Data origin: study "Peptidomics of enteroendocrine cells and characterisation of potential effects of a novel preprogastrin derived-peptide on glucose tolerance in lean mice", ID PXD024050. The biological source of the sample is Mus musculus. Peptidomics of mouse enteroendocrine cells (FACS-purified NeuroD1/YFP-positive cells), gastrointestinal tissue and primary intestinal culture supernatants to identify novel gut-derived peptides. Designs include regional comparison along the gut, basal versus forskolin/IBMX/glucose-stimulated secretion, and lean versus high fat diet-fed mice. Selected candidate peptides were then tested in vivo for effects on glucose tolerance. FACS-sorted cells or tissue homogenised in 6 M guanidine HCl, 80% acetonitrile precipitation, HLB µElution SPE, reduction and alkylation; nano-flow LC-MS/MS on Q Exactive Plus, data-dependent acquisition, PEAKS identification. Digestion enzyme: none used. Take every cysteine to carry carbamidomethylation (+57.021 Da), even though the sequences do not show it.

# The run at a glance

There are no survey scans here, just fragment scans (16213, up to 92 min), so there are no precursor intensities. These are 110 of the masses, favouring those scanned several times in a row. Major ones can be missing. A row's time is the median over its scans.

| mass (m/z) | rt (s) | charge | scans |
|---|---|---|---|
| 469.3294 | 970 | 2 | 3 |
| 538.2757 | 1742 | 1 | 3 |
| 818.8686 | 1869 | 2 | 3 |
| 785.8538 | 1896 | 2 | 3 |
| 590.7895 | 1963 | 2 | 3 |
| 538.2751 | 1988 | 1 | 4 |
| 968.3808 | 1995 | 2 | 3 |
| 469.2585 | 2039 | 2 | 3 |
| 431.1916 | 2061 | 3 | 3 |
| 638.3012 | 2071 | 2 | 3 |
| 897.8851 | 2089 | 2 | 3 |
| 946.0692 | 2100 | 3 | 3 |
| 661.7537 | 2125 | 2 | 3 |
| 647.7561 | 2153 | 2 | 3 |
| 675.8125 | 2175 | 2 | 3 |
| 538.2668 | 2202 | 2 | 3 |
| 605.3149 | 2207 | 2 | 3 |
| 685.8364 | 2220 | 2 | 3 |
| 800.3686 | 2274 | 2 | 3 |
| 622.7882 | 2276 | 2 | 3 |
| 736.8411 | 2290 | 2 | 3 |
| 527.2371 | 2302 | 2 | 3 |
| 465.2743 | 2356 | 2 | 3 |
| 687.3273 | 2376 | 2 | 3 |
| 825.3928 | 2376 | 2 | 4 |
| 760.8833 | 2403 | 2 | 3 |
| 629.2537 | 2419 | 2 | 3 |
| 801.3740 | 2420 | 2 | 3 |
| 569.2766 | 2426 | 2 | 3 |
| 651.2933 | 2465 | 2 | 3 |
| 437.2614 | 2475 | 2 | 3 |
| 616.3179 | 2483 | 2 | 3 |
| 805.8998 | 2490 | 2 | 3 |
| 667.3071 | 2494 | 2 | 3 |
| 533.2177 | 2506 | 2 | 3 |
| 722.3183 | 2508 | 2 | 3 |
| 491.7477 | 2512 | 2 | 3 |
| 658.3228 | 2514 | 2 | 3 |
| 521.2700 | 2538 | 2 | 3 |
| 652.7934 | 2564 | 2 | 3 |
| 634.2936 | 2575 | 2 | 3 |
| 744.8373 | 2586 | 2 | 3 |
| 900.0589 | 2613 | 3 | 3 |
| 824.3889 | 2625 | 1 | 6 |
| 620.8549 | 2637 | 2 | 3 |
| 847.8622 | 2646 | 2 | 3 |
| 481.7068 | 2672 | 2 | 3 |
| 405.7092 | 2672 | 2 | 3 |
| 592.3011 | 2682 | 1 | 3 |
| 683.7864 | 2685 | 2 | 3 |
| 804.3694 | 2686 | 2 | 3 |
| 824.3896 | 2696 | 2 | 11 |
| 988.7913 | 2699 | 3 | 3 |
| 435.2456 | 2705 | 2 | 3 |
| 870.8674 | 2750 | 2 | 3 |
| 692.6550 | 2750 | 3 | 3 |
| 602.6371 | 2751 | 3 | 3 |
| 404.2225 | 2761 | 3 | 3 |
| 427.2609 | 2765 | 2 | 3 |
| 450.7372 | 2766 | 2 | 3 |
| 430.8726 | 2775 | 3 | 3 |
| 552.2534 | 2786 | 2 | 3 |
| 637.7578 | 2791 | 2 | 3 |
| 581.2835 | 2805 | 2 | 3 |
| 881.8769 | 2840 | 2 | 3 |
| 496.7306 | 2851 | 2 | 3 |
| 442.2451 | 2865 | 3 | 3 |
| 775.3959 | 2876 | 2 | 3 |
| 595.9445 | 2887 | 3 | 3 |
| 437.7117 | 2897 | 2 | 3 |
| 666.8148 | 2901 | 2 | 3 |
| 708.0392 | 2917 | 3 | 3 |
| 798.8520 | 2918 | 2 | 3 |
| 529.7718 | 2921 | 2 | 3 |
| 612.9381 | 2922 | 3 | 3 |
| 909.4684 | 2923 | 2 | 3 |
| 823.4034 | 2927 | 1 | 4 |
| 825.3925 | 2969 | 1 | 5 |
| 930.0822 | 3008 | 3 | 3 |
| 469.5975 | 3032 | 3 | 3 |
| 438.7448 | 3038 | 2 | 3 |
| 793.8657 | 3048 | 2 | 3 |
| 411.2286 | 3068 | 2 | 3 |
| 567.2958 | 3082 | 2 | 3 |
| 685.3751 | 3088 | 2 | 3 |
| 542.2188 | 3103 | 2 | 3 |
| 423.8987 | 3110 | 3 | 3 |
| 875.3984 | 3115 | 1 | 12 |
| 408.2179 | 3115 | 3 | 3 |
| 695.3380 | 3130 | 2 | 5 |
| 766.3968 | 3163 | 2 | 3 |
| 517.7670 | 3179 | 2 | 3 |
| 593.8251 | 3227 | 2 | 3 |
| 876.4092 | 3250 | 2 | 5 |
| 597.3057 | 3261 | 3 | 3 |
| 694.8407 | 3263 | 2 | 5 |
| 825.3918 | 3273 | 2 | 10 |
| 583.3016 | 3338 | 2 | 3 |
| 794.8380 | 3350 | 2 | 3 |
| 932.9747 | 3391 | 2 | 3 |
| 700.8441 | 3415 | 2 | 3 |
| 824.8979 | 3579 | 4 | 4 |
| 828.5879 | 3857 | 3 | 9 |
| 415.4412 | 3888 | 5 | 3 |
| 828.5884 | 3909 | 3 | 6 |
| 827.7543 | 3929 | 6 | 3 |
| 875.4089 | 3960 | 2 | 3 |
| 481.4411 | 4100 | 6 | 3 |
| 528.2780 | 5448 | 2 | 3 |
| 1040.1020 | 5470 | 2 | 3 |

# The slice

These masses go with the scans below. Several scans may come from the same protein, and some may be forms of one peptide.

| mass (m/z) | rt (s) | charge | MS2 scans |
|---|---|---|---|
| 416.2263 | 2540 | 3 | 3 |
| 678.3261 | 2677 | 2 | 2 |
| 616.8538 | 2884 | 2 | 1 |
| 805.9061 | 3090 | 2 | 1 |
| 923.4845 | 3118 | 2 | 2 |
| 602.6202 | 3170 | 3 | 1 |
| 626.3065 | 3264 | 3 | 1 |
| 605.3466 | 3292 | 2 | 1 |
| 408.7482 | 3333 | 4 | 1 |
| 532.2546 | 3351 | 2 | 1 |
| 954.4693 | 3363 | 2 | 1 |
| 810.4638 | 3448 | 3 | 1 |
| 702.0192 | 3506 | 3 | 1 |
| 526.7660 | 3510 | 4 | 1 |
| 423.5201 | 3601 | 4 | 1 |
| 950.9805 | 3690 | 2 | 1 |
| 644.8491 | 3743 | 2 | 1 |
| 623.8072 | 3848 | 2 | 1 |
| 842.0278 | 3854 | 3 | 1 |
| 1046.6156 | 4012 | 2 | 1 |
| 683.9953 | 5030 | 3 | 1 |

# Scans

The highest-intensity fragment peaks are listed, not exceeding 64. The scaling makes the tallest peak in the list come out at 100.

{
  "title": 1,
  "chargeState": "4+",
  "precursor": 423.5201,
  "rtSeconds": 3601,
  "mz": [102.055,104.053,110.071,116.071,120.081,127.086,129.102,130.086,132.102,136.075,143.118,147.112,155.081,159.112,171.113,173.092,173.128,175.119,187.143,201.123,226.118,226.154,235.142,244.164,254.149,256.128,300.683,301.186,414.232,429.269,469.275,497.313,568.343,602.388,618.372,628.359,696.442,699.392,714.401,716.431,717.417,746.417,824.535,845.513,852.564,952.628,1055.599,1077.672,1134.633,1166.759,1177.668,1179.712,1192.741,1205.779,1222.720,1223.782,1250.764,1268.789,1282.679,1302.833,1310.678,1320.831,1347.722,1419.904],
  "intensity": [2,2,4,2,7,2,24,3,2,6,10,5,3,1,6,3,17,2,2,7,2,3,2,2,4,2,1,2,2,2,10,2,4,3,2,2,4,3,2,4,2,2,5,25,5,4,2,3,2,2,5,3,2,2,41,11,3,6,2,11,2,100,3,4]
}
Labelled peaks:
147.112,y1
244.164,y2
301.186,y3
469.275,y5
235.142,y5++
568.343,y6
696.442,y7
824.535,y8
952.628,y9
1166.759,y11
1223.782,y12
1320.831,y13
1419.904,y14
171.113,b2
129.102,y1-H2O
130.086,y1-NH3
226.154,y2-H2O
254.149,b3-H2O
143.118,a2
127.086,int(PG-CO)
155.081,int(PG)
173.092,int(AT)
173.128,int(TV-CO)
201.123,int(TV)
226.118,int(PAG)
256.128,int(PGT)
Leading candidate: VATVPGTLKKKVPAGPK (confidence 99%)

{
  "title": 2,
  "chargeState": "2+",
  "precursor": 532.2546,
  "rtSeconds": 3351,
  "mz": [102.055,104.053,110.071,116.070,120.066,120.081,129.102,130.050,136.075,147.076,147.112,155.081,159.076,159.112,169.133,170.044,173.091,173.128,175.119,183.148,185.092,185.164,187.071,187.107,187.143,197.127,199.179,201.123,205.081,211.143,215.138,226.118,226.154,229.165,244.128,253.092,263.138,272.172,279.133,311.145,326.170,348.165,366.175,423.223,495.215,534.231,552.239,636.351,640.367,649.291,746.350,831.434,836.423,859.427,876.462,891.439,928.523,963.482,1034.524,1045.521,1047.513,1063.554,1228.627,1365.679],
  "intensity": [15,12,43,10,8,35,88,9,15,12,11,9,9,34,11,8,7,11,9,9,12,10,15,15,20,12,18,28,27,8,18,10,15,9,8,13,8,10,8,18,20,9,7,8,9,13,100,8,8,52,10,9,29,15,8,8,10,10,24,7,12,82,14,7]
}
Labelled peaks:
205.081,y2
253.092,b2
366.175,b3
495.215,b4
552.239,b5
649.291,b6
746.350,b7
859.427,b8
187.071,y2-H2O
348.165,b3-H2O
534.231,b5-H2O
831.434,a8
326.170,int(PLD)
423.223,int(PPLD)
102.055,Imm-E
110.071,Imm-H
Leading candidate: HDLEGPPLDA (confidence 90%)

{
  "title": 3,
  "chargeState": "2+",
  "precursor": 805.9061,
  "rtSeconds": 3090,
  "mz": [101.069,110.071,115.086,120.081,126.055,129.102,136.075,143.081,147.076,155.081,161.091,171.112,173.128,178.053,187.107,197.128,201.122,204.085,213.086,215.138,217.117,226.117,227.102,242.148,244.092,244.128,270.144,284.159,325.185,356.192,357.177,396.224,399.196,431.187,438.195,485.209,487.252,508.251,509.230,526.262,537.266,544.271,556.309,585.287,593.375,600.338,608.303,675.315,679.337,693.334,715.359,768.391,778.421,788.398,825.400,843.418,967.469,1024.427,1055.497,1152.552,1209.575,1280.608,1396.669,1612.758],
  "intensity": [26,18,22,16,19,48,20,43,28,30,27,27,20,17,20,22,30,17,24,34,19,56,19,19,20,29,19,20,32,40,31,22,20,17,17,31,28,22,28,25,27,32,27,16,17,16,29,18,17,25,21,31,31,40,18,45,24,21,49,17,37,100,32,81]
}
Labelled peaks:
161.091,y2
556.309,y7
768.391,y9
201.122,b2
487.252,b5
600.338,b6
715.359,b7
843.418,b8
1055.497,b10
1152.552,b11
1209.575,b12
1280.608,b13
143.081,y2-H2O
270.144,b3-H2O
825.400,b8-H2O
173.128,a2
226.117,int(PGA)
242.148,int(AVA)
325.185,int(PGAV)
357.177,int(QLD)
396.224,int(PGAVA)
438.195,int(QPDP)
537.266,int(PDPGAV)
Leading candidate: ISSAQLDQPDPGAVAAA (confidence 99%)

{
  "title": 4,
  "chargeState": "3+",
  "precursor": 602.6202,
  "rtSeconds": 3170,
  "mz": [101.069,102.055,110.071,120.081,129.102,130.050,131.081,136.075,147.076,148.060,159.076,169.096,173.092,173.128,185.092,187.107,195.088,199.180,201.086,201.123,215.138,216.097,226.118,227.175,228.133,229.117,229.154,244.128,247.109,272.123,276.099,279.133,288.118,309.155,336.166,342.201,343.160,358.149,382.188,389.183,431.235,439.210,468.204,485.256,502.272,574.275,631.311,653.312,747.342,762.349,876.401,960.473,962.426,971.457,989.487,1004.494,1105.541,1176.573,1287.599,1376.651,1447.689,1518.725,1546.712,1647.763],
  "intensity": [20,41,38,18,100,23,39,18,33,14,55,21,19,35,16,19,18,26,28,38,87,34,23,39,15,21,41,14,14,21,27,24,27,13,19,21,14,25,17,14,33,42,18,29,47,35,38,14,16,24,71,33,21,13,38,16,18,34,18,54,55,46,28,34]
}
Labelled peaks:
431.235,y5
502.272,y6
631.311,y7
762.349,y8
876.401,y9
1004.494,y10
1105.541,y11
1176.573,y12
653.312,y13++
1376.651,y14
1447.689,y15
1518.725,y16
1647.763,y17
159.076,b2
288.118,b3
1287.599,y13-H2O
131.081,a2
272.123,int(AEA)
343.160,int(AEAA)
102.055,Imm-E
Leading candidate: SAEAAAEATKNMEAGAGRA (confidence 99%)

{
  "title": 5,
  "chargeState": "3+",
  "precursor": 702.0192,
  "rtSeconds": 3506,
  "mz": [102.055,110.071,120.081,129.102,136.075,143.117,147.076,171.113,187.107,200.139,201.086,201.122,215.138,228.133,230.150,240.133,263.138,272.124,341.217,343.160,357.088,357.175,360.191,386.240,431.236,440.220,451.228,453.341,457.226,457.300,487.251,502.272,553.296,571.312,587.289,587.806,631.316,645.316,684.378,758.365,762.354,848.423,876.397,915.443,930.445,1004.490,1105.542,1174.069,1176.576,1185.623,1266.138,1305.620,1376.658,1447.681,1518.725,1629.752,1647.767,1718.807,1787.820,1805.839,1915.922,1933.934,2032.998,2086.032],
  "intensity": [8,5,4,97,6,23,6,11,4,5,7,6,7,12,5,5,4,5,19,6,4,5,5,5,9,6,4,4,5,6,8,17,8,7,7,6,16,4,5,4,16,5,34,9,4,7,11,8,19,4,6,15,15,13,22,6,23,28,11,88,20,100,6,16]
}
Relative to scan 4, the neutral mass is about 298.20 Da heavier. Recurring here: scan 4's y9, y10, y11, y12, y14, y15, y16 and y17.
Labelled peaks:
431.236,y5
502.272,y6
631.316,y7
762.354,y8
876.397,y9
1004.490,y10
1105.542,y11
1176.576,y12
1305.620,y13
1376.658,y14
1447.681,y15
1518.725,y16
1647.767,y17
1718.807,y18
1805.839,y19
1933.934,y20
645.316,y20+++
2032.998,y21
171.113,b2
386.240,b4
1629.752,y17-H2O
1787.820,y19-H2O
1915.922,y20-H2O
143.117,a2
201.086,int(AE)
230.150,int(TK)
272.124,int(AEA)
343.160,int(AEAA)
102.055,Imm-E
Leading candidate: AVKSAEAAAEATKNMEAGAGRA (confidence 99%)

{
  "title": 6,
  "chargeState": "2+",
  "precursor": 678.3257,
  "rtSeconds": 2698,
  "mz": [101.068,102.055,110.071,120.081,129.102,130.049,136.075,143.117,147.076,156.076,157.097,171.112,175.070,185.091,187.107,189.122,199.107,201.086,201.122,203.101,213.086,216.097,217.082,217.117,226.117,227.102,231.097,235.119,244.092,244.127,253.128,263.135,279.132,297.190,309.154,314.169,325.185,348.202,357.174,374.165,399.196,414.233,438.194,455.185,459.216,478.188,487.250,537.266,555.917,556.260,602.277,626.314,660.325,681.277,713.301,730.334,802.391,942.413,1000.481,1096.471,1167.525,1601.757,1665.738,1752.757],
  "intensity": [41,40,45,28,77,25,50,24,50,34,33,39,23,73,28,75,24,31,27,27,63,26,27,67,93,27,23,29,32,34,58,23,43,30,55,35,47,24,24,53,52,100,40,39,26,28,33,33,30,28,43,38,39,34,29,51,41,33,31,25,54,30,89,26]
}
Labelled peaks:
189.122,y2
414.233,y5
626.314,y7
175.070,b2
374.165,b4
487.250,b5
602.277,b6
730.334,b7
942.413,b9
1167.525,b12
171.112,y2-H2O
713.301,b7-NH3
147.076,a2
226.117,int(PGA)
325.185,int(PGAV)
357.174,int(QLD)
438.194,int(QPDP)
537.266,int(PDPGAV)
Leading candidate: SSAQLDQPDPGAVA (confidence 99%)

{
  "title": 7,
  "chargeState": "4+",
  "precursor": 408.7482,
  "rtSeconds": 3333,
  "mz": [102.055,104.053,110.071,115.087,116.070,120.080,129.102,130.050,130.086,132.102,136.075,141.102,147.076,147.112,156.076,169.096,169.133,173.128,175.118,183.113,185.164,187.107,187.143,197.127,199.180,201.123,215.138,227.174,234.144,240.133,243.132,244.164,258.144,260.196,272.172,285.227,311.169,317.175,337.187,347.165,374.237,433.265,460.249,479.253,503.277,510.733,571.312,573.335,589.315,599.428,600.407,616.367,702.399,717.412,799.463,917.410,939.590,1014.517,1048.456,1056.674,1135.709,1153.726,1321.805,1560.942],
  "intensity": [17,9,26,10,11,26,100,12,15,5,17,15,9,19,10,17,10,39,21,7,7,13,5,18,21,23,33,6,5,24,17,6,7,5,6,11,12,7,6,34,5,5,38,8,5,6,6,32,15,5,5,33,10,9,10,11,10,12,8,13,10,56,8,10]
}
Labelled peaks:
147.112,y1
599.428,y5
1056.674,y9
1153.726,y10
1321.805,y12
1560.942,y15
169.096,b2
240.133,b3
311.169,b4
479.253,b6
129.102,y1-H2O
130.086,y1-NH3
939.590,y8-H2O
1135.709,y10-H2O
141.102,a2
337.187,int(PAAP)
102.055,Imm-E
Leading candidate: APAAPAPVEKTPVKKK (confidence 90%)

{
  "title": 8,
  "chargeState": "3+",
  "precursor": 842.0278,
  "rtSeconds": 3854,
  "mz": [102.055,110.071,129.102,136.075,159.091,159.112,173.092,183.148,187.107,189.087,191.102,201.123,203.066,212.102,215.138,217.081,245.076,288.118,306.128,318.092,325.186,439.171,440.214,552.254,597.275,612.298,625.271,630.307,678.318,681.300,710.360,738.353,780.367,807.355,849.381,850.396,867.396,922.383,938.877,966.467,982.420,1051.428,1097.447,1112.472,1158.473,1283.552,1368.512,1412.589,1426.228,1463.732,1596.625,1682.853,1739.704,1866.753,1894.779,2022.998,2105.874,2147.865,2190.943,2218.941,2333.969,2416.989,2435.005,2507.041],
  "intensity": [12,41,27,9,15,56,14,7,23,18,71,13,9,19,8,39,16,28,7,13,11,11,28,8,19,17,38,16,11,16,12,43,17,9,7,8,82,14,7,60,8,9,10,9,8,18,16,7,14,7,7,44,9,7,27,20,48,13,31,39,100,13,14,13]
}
Labelled peaks:
191.102,y2
306.128,y3
630.307,y6
1112.472,y10
187.107,b2
625.271,b5
738.353,b6
867.396,b7
966.467,b8
1283.552,b11
1412.589,b12
1894.779,b16
2105.874,b18
2218.941,b19
2333.969,b20
2435.005,b21
173.092,y2-H2O
288.118,y3-H2O
612.298,y6-H2O
850.396,y8-H2O
849.381,b7-H2O
1739.704,b15-H2O
938.877,b16-H2O++
1158.473,b20-H2O++
2416.989,b21-H2O
159.112,a2
597.275,a5
710.360,a6
2190.943,a19
189.087,int(DT-CO)
203.066,int(SD)
212.102,int(PN)
217.081,int(DT)
245.076,int(DE)
318.092,int(SDD)
325.186,int(PNI)
439.171,int(WDH)
440.214,int(PNID)
552.254,int(WDHI)
102.055,Imm-E
110.071,Imm-H
159.091,Imm-W
Leading candidate: SVWDHIEVSDDEDETHPNIDTA (confidence 99%)

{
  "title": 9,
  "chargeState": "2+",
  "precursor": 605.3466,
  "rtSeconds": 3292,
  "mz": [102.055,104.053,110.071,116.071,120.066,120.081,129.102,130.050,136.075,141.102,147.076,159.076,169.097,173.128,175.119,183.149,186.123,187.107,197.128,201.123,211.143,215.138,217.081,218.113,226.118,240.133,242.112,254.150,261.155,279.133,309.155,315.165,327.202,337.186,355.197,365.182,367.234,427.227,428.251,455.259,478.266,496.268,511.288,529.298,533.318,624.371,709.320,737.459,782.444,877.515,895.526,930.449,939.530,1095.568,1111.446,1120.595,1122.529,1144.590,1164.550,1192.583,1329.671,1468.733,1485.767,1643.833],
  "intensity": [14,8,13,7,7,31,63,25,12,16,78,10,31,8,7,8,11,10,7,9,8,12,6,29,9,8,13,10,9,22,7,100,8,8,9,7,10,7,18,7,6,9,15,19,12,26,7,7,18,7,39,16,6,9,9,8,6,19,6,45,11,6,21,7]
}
Labelled peaks:
147.076,y1
218.113,y2
315.165,y3
428.251,y4
159.076,b2
529.298,b5
782.444,b8
895.526,b9
130.050,y1-NH3
254.150,b3-H2O
511.288,b5-H2O
877.515,b9-H2O
337.186,int(KEP-H2O)
355.197,int(KEP)
367.234,int(PGVL)
102.055,Imm-E
Leading candidate: SAIKEPGVLPAQ (confidence 99%)

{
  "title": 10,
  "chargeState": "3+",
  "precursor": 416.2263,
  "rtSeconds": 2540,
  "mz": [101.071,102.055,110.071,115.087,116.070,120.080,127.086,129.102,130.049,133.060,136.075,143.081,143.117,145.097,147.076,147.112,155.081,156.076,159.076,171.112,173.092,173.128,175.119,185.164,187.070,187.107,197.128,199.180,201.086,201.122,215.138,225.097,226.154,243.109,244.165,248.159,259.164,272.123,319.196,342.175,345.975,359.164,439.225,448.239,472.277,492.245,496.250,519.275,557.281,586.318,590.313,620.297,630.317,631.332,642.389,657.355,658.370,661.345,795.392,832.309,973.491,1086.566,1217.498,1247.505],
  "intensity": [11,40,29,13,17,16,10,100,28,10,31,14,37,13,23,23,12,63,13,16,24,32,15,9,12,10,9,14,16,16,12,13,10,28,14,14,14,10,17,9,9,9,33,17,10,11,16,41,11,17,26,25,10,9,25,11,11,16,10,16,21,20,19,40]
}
Compared with scan 5, the neutral mass is about 857.38 Da lighter. Shared peaks include that scan's b2. Shifted by that mass: that scan's y10 to 147.112 (y1 here), y11 to 248.159 (y2 here), y12 to 319.196 (y3 here), y13 to 448.239 (y4 here), y14 to 519.275 (y5 here).
Labelled peaks:
147.112,y1
248.159,y2
319.196,y3
448.239,y4
519.275,y5
590.313,y6
661.345,y7
171.112,b2
586.318,b6
657.355,b7
129.102,y1-H2O
116.070,y2-NH3++
143.117,a2
272.123,int(AEA)
102.055,Imm-E
Leading candidate: AVKSAEAAAEATK (confidence 99%)

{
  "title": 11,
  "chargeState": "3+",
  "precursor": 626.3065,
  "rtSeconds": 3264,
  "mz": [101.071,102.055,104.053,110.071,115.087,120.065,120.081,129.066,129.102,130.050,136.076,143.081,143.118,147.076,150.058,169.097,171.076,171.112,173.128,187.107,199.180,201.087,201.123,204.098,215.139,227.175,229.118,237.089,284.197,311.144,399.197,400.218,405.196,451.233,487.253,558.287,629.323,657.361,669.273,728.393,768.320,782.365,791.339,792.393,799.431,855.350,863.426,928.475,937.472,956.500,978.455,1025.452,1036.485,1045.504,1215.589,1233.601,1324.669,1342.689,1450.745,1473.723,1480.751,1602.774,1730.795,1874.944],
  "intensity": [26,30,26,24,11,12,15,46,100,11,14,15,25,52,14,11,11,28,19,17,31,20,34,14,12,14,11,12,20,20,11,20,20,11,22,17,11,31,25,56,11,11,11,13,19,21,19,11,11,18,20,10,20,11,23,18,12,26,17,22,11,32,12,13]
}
Labelled peaks:
147.076,y2
204.098,y3
171.112,b2
657.361,b7
728.393,b8
799.431,b9
400.218,b9++
928.475,b10
1342.689,b14
1473.723,b15
1602.774,b16
129.066,y2-H2O
1324.669,b14-H2O
143.118,a2
102.055,Imm-E
104.053,Imm-M
Leading candidate: AVKSAEAAAEATKNMEAGAG (confidence 99%)

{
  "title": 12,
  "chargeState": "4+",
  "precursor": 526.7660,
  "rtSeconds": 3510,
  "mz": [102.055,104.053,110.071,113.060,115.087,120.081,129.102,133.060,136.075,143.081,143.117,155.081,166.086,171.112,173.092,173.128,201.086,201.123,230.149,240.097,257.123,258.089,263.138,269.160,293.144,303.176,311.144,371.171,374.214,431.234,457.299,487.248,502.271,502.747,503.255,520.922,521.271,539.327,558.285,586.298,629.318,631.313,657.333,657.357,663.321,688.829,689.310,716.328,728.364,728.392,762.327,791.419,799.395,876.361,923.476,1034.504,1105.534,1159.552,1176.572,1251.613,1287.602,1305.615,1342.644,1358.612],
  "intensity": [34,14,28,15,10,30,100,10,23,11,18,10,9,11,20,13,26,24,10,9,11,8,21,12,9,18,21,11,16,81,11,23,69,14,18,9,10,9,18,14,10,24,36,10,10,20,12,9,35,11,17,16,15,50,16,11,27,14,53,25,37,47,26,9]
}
The same neutral mass as scan 5, in a different charge state and at about the same time. Recurring here: that scan's b2, y5, y6, y7, y11, y12 and y13.
Labelled peaks:
303.176,y3
374.214,y4
431.234,y5
502.271,y6
631.313,y7
502.747,y10++
1105.534,y11
1176.572,y12
1305.615,y13
688.829,y14++
171.112,b2
657.357,b7
728.392,b8
1159.552,y12-NH3
1287.602,y13-H2O
728.364,b15-H2O++
143.117,a2
257.123,int(AGAG)
102.055,Imm-E
104.053,Imm-M
Leading candidate: AVKSAEAAAEATKNMEAGAGRA (confidence 99%)

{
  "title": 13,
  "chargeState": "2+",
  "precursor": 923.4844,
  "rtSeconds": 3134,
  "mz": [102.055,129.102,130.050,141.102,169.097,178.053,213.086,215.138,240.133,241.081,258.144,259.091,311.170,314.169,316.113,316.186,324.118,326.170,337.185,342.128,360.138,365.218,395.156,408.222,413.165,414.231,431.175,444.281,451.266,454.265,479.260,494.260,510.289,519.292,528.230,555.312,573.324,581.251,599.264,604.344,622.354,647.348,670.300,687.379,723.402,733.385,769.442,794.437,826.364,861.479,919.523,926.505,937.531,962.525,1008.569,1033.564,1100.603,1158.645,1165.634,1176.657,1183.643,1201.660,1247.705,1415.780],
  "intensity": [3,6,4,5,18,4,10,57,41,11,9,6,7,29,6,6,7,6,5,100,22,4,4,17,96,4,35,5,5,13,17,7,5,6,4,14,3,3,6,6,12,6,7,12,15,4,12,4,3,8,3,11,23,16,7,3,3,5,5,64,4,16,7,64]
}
Labelled peaks:
215.138,y2
316.186,y3
444.281,y4
573.324,y5
769.442,y7
937.531,y9
1008.569,y10
1176.657,y12
1247.705,y13
1415.780,y15
794.437,y17++
130.050,b1
259.091,b2
360.138,b3
431.175,b4
528.230,b5
599.264,b6
670.300,b7
555.312,y5-H2O
919.523,y9-H2O
1158.645,y12-H2O
241.081,b2-H2O
342.128,b3-H2O
413.165,b4-H2O
581.251,b6-H2O
102.055,a1
141.102,int(AP-CO)
169.097,int(AP)
240.133,int(APA)
258.144,int(EK)
311.170,int(APAA)
326.170,int(PVE)
337.185,int(PAAP)
365.218,int(PAPV)
408.222,int(PAAPA)
454.265,int(PVEK)
479.260,int(PAAPAA)
494.260,int(PAPVE)
622.354,int(PAPVEK)
Leading candidate: [+42.0106]-SETAPAAPAAPAPVEKTPV (confidence 99%)

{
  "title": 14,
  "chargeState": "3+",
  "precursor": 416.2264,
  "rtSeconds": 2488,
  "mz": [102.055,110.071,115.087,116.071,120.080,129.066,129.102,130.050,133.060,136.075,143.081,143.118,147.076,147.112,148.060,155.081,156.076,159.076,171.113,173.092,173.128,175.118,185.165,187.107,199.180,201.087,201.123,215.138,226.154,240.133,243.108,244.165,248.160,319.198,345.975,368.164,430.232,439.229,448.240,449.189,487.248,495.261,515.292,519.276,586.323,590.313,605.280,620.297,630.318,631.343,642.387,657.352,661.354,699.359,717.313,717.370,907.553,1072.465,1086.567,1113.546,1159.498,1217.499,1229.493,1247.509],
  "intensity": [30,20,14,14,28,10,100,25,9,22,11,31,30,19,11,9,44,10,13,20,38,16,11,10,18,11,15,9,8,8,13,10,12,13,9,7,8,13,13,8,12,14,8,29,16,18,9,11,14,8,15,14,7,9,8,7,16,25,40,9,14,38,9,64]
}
Same precursor as scan 10. The peaks in common include that scan's b7, y1, y2, y3, y4, y5, y6 and y7.
Labelled peaks:
147.112,y1
248.160,y2
319.198,y3
448.240,y4
519.276,y5
590.313,y6
661.354,y7
171.113,b2
586.323,b6
657.352,b7
129.102,y1-H2O
116.071,y2-NH3++
430.232,y4-H2O
143.118,a2
102.055,Imm-E
Leading candidate: AVKSAEAAAEATK (confidence 99%)

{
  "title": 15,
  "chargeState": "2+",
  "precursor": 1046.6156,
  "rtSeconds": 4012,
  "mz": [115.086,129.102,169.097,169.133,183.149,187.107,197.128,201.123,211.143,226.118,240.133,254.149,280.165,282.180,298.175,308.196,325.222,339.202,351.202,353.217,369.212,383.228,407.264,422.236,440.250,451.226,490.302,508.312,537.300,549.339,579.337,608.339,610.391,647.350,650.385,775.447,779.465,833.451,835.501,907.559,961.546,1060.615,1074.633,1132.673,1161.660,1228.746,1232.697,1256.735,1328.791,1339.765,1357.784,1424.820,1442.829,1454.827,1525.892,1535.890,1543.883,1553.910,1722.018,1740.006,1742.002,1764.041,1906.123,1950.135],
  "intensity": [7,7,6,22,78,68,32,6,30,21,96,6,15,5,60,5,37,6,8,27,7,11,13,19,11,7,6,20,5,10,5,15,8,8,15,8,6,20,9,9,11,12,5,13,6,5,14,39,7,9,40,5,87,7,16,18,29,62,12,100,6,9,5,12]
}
Labelled peaks:
187.107,y2
383.228,y4
608.339,y6
833.451,y8
961.546,y9
1074.633,y10
1232.697,y12
1442.829,y14
1543.883,y15
1740.006,y17
1950.135,y19
240.133,b3
353.217,b4
549.339,b6
650.385,b7
1906.123,b19
169.097,y2-H2O
579.337,y11-H2O++
1424.820,y14-H2O
115.086,a2
325.222,a4
169.133,int(PV-CO)
183.149,int(PI-CO)
197.128,int(PV)
201.123,int(VT)
211.143,int(PI)
226.118,int(PQ)
280.165,int(PVT-H2O)
282.180,int(API)
298.175,int(PVT)
308.196,int(PIP)
369.212,int(TPIG)
407.264,int(PIPV)
422.236,int(PQPV)
451.226,int(PQPQ)
508.312,int(PIPVT)
610.391,int(PIGTLK)
647.350,int(PQPQPV)
Leading candidate: AAPIPVTPIGTLKPQPQPVPA (confidence 99%)

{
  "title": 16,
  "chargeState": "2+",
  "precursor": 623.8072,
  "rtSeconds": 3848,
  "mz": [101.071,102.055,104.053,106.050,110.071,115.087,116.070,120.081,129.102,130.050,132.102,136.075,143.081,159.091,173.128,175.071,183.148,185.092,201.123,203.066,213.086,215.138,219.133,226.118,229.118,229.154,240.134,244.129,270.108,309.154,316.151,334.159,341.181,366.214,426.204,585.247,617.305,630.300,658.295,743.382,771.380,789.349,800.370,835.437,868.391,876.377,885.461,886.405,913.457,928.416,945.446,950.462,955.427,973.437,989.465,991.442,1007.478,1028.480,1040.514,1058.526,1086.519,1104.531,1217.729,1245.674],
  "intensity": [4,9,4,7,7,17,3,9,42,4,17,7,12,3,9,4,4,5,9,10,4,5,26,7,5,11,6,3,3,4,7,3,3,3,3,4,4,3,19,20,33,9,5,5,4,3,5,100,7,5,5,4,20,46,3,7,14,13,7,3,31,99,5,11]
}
Labelled peaks:
132.102,y1
219.133,y2
334.159,y3
835.437,y7
950.462,y8
1007.478,y9
1104.531,y10
143.081,b2
240.134,b3
800.370,b8
913.457,b9
1028.480,b10
201.123,y2-H2O
316.151,y3-H2O
989.465,y9-H2O
1086.519,y10-H2O
115.087,a2
885.461,a9
226.118,int(APG)
270.108,int(PGD)
658.295,int(PGDRTM)
104.053,Imm-M
Leading candidate: AAPGDRTMLDSL (confidence 99%)

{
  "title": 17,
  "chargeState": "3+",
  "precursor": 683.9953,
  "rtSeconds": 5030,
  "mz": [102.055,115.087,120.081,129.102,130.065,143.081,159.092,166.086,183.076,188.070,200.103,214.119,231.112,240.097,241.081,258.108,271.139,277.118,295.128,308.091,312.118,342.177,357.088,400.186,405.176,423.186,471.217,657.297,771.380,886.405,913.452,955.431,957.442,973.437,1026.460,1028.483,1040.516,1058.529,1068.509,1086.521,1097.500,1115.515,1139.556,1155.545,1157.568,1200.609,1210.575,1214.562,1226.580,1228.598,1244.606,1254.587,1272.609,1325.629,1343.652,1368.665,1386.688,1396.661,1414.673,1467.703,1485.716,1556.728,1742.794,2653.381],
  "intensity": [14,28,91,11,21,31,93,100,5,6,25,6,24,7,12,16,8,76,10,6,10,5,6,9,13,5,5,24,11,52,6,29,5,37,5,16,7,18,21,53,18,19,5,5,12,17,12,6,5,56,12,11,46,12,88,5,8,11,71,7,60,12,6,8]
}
Compared with scan 16, the neutral mass is about 803.36 Da heavier. Shared peaks include that scan's b2, b9 and b10.
Labelled peaks:
166.086,y1
295.128,y2
423.186,y3
143.081,b2
913.452,b9
1028.483,b10
1115.515,b11
1228.598,b12
1414.673,b13
1485.716,b14
277.118,y2-H2O
405.176,y3-H2O
1097.500,b11-H2O
1210.575,b12-H2O
1396.661,b13-H2O
1467.703,b14-H2O
115.087,a2
1200.609,a12
1386.688,a13
200.103,int(AQ)
214.119,int(AAA)
240.097,int(QE-H2O)
258.108,int(QE)
271.139,int(AAQ)
342.177,int(AAAQ)
102.055,Imm-E
120.081,Imm-F
159.092,Imm-W
Leading candidate: AAPGDRTMLDSLWAAAQEF (confidence 99%)

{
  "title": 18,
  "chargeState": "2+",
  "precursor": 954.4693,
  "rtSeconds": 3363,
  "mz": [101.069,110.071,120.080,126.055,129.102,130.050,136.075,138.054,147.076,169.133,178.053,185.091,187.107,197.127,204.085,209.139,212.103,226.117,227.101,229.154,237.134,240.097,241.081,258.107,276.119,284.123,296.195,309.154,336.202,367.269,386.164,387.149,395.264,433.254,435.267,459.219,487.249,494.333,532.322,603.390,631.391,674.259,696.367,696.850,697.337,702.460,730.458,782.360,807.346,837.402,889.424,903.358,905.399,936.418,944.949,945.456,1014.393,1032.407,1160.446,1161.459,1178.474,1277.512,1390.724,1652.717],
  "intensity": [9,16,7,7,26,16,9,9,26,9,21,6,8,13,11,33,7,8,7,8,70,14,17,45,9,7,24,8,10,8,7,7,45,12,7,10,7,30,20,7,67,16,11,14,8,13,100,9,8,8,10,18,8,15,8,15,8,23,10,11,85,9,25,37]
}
Labelled peaks:
147.076,y1
276.119,y2
1178.474,y11
237.134,b2
433.254,b4
532.322,b5
631.391,b6
730.458,b7
130.050,y1-NH3
258.107,y2-H2O
386.164,y3-H2O
387.149,y3-NH3
1161.459,y11-NH3
209.139,a2
702.460,a7
945.456,precursor-H2O++
169.133,int(VP-CO)
197.127,int(VP)
227.101,int(PE)
284.123,int(PEG)
296.195,int(VPV)
395.264,int(VPVV)
494.333,int(PVVVV)
101.069,Imm-Q
110.071,Imm-H
Leading candidate: HVPVVVVPEGSTSDTQEQ (confidence 90%)

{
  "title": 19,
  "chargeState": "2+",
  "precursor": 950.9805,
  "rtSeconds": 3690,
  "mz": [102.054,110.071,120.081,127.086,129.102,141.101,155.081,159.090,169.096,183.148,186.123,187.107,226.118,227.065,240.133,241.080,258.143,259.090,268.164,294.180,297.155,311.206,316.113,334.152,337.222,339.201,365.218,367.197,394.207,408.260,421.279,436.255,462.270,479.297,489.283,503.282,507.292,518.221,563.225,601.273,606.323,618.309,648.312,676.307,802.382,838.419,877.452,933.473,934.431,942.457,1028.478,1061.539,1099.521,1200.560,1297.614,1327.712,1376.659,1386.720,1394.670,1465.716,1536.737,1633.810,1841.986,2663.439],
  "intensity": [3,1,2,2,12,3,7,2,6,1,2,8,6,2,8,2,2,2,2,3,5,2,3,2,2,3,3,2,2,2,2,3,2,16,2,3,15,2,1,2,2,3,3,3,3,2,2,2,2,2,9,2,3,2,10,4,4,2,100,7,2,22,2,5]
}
Labelled peaks:
518.221,y4
802.382,y6
1028.478,y8
1099.521,y9
1200.560,y10
1297.614,y11
1394.670,y12
1465.716,y13
1536.737,y14
1633.810,y15
155.081,b2
268.164,b3
365.218,b4
436.255,b5
507.292,b6
877.452,b17++
1376.659,y12-H2O
489.283,b6-H2O
127.086,a2
337.222,a4
408.260,a5
479.297,a6
942.457,precursor-NH3++
141.101,int(PA-CO)
169.096,int(PA)
226.118,int(QP)
240.133,int(PAA)
367.197,int(APPT)
102.054,Imm-E
159.090,Imm-W
Leading candidate: GPLPAAPPTAPERQPSWE (confidence 99%)

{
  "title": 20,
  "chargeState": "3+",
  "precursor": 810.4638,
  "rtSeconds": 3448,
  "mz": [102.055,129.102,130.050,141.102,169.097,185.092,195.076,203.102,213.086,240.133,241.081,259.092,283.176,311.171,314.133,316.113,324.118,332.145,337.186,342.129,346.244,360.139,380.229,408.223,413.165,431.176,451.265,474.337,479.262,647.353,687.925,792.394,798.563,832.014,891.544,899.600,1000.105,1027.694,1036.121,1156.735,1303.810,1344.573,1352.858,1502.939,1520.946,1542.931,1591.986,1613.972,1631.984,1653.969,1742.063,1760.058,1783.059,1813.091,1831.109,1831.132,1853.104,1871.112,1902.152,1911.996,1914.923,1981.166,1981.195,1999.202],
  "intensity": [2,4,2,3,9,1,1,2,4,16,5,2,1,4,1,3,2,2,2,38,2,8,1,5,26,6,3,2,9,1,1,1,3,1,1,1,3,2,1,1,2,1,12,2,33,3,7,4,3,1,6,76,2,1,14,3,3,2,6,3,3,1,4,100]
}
Compared with scan 13, this peptide measures about 583.42 Da heavier. Shared peaks include scan 13's b1, b2, b3 and b4. Moved by the same mass: that scan's y3 to 899.600 (y8 here), y4 to 1027.694 (y9 here), y5 to 1156.735 (y10 here), y7 to 1352.858 (y12 here), y9 to 1520.946 (y14 here).
Labelled peaks:
346.244,y3
474.337,y4
899.600,y8
1027.694,y9
1156.735,y10
1352.858,y12
1520.946,y14
1591.986,y15
832.014,y16++
1760.058,y17
1831.109,y18
1902.152,y19
1999.202,y20
1000.105,y20++
130.050,b1
259.092,b2
360.139,b3
431.176,b4
129.102,y1-H2O
1502.939,y14-H2O
1742.063,y17-H2O
1813.091,y18-H2O
1981.195,y20-H2O
241.081,b2-H2O
342.129,b3-H2O
413.165,b4-H2O
102.055,a1
332.145,a3
141.102,int(AP-CO)
169.097,int(AP)
240.133,int(APA)
311.171,int(APAA)
337.186,int(PAAP)
408.223,int(PAAPA)
479.262,int(PAAPAA)
Leading candidate: [+42.0106]-SETAPAAPAAPAPVEKTPVKKKAK (confidence 99%)

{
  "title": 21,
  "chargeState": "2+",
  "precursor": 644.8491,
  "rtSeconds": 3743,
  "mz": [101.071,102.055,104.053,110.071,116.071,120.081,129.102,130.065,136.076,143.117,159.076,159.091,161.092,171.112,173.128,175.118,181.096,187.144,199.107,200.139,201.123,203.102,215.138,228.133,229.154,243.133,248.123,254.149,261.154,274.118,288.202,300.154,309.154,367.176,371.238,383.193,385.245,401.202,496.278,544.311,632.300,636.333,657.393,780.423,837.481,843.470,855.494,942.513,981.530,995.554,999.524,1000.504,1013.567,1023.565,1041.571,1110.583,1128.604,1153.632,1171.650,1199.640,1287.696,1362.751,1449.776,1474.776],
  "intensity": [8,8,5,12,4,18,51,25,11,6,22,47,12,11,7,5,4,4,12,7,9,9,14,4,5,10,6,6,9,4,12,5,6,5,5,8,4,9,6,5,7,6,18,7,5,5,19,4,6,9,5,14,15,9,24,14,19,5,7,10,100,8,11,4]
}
Labelled peaks:
161.092,y2
248.123,y3
632.300,y6
200.139,b2
544.311,b5
657.393,b6
855.494,b8
1041.571,b9
1128.604,b10
1199.640,b11
837.481,b8-H2O
1023.565,b9-H2O
1110.583,b10-H2O
1171.650,a11
636.333,precursor-NH3++
159.091,Imm-W
Leading candidate: KAKTDLPTWSAA (confidence 99%)

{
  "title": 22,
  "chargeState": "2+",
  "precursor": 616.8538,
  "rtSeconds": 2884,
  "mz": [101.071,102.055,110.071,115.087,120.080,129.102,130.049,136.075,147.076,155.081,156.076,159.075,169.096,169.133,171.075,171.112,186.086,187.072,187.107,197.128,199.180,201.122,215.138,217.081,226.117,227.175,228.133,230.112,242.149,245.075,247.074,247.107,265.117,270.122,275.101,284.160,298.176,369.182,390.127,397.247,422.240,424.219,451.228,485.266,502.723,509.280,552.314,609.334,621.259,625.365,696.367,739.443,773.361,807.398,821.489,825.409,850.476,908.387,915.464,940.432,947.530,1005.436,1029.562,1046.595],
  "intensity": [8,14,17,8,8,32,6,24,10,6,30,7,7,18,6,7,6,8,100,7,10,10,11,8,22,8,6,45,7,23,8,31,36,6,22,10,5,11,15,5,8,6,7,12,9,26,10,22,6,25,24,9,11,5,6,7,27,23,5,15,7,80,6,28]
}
Labelled peaks:
187.107,y2
159.075,b2
625.365,b6
850.476,b8
947.530,b9
1046.595,b10
169.096,y2-H2O
1029.562,b10-NH3
101.071,Imm-Q
Leading candidate: GTLKPQPQPVPA (confidence 90%)

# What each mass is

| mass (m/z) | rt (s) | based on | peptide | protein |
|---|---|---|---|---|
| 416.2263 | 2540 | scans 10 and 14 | AVKSAEAAAEATK | Tkfc |
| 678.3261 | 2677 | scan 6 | SSAQLDQPDPGAVA | Tkfc |
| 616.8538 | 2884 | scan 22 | GTLKPQPQPVPA | Lpp |
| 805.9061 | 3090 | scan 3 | ISSAQLDQPDPGAVAAA | Tkfc |
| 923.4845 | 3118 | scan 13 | [+42.0106]-SETAPAAPAAPAPVEKTPV | H1-3 |
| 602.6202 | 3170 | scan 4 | SAEAAAEATKNMEAGAGRA | Tkfc |
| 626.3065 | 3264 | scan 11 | AVKSAEAAAEATKNMEAGAG | Tkfc |
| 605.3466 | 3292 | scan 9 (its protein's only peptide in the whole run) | SAIKEPGVLPAQ | Agpat2 (rests on one peptide) |
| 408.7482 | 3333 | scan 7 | APAAPAPVEKTPVKKK | H1-3 |
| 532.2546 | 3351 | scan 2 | HDLEGPPLDA | - |
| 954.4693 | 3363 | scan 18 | HVPVVVVPEGSTSDTQEQ | Rpn2 |
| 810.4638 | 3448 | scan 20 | [+42.0106]-SETAPAAPAAPAPVEKTPVKKKAK | H1-3 |
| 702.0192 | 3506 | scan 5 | AVKSAEAAAEATKNMEAGAGRA | Tkfc |
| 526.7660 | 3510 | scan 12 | AVKSAEAAAEATKNMEAGAGRA | Tkfc |
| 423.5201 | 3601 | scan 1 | VATVPGTLKKKVPAGPK | Rpl7 |
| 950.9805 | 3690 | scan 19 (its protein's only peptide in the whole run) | GPLPAAPPTAPERQPSWE | Rtn4 (rests on one peptide) |
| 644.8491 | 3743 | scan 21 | KAKTDLPTWSAA | Tkfc |
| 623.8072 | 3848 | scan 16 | AAPGDRTMLDSL | Tkfc |
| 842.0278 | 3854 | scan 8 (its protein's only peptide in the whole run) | SVWDHIEVSDDEDETHPNIDTA | Cdc37 (rests on one peptide) |
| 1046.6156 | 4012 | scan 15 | AAPIPVTPIGTLKPQPQPVPA | Lpp |
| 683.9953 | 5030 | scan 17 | AAPGDRTMLDSLWAAAQEF | Tkfc |

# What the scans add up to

- Scans 3, 4, 5, 6, 10, 11, 12, 14, 16, 17 and 21: 9 peptides of Triokinase/FMN cyclase (Tkfc, Q8VC30). These scans cover residues 463-474, 488-506, 523-544 and 547-563 of its 578 residues.
- Scans 7, 13 and 20: 3 peptides of Histone H1.3 (H1-3, P43277). These scans cover residues 2-25 of its 221 residues.
- Scans 15 and 22: 2 peptides of Lipoma-preferred partner homolog (Lpp, Q8BFW7). These scans cover residues 189-209 of its 613 residues.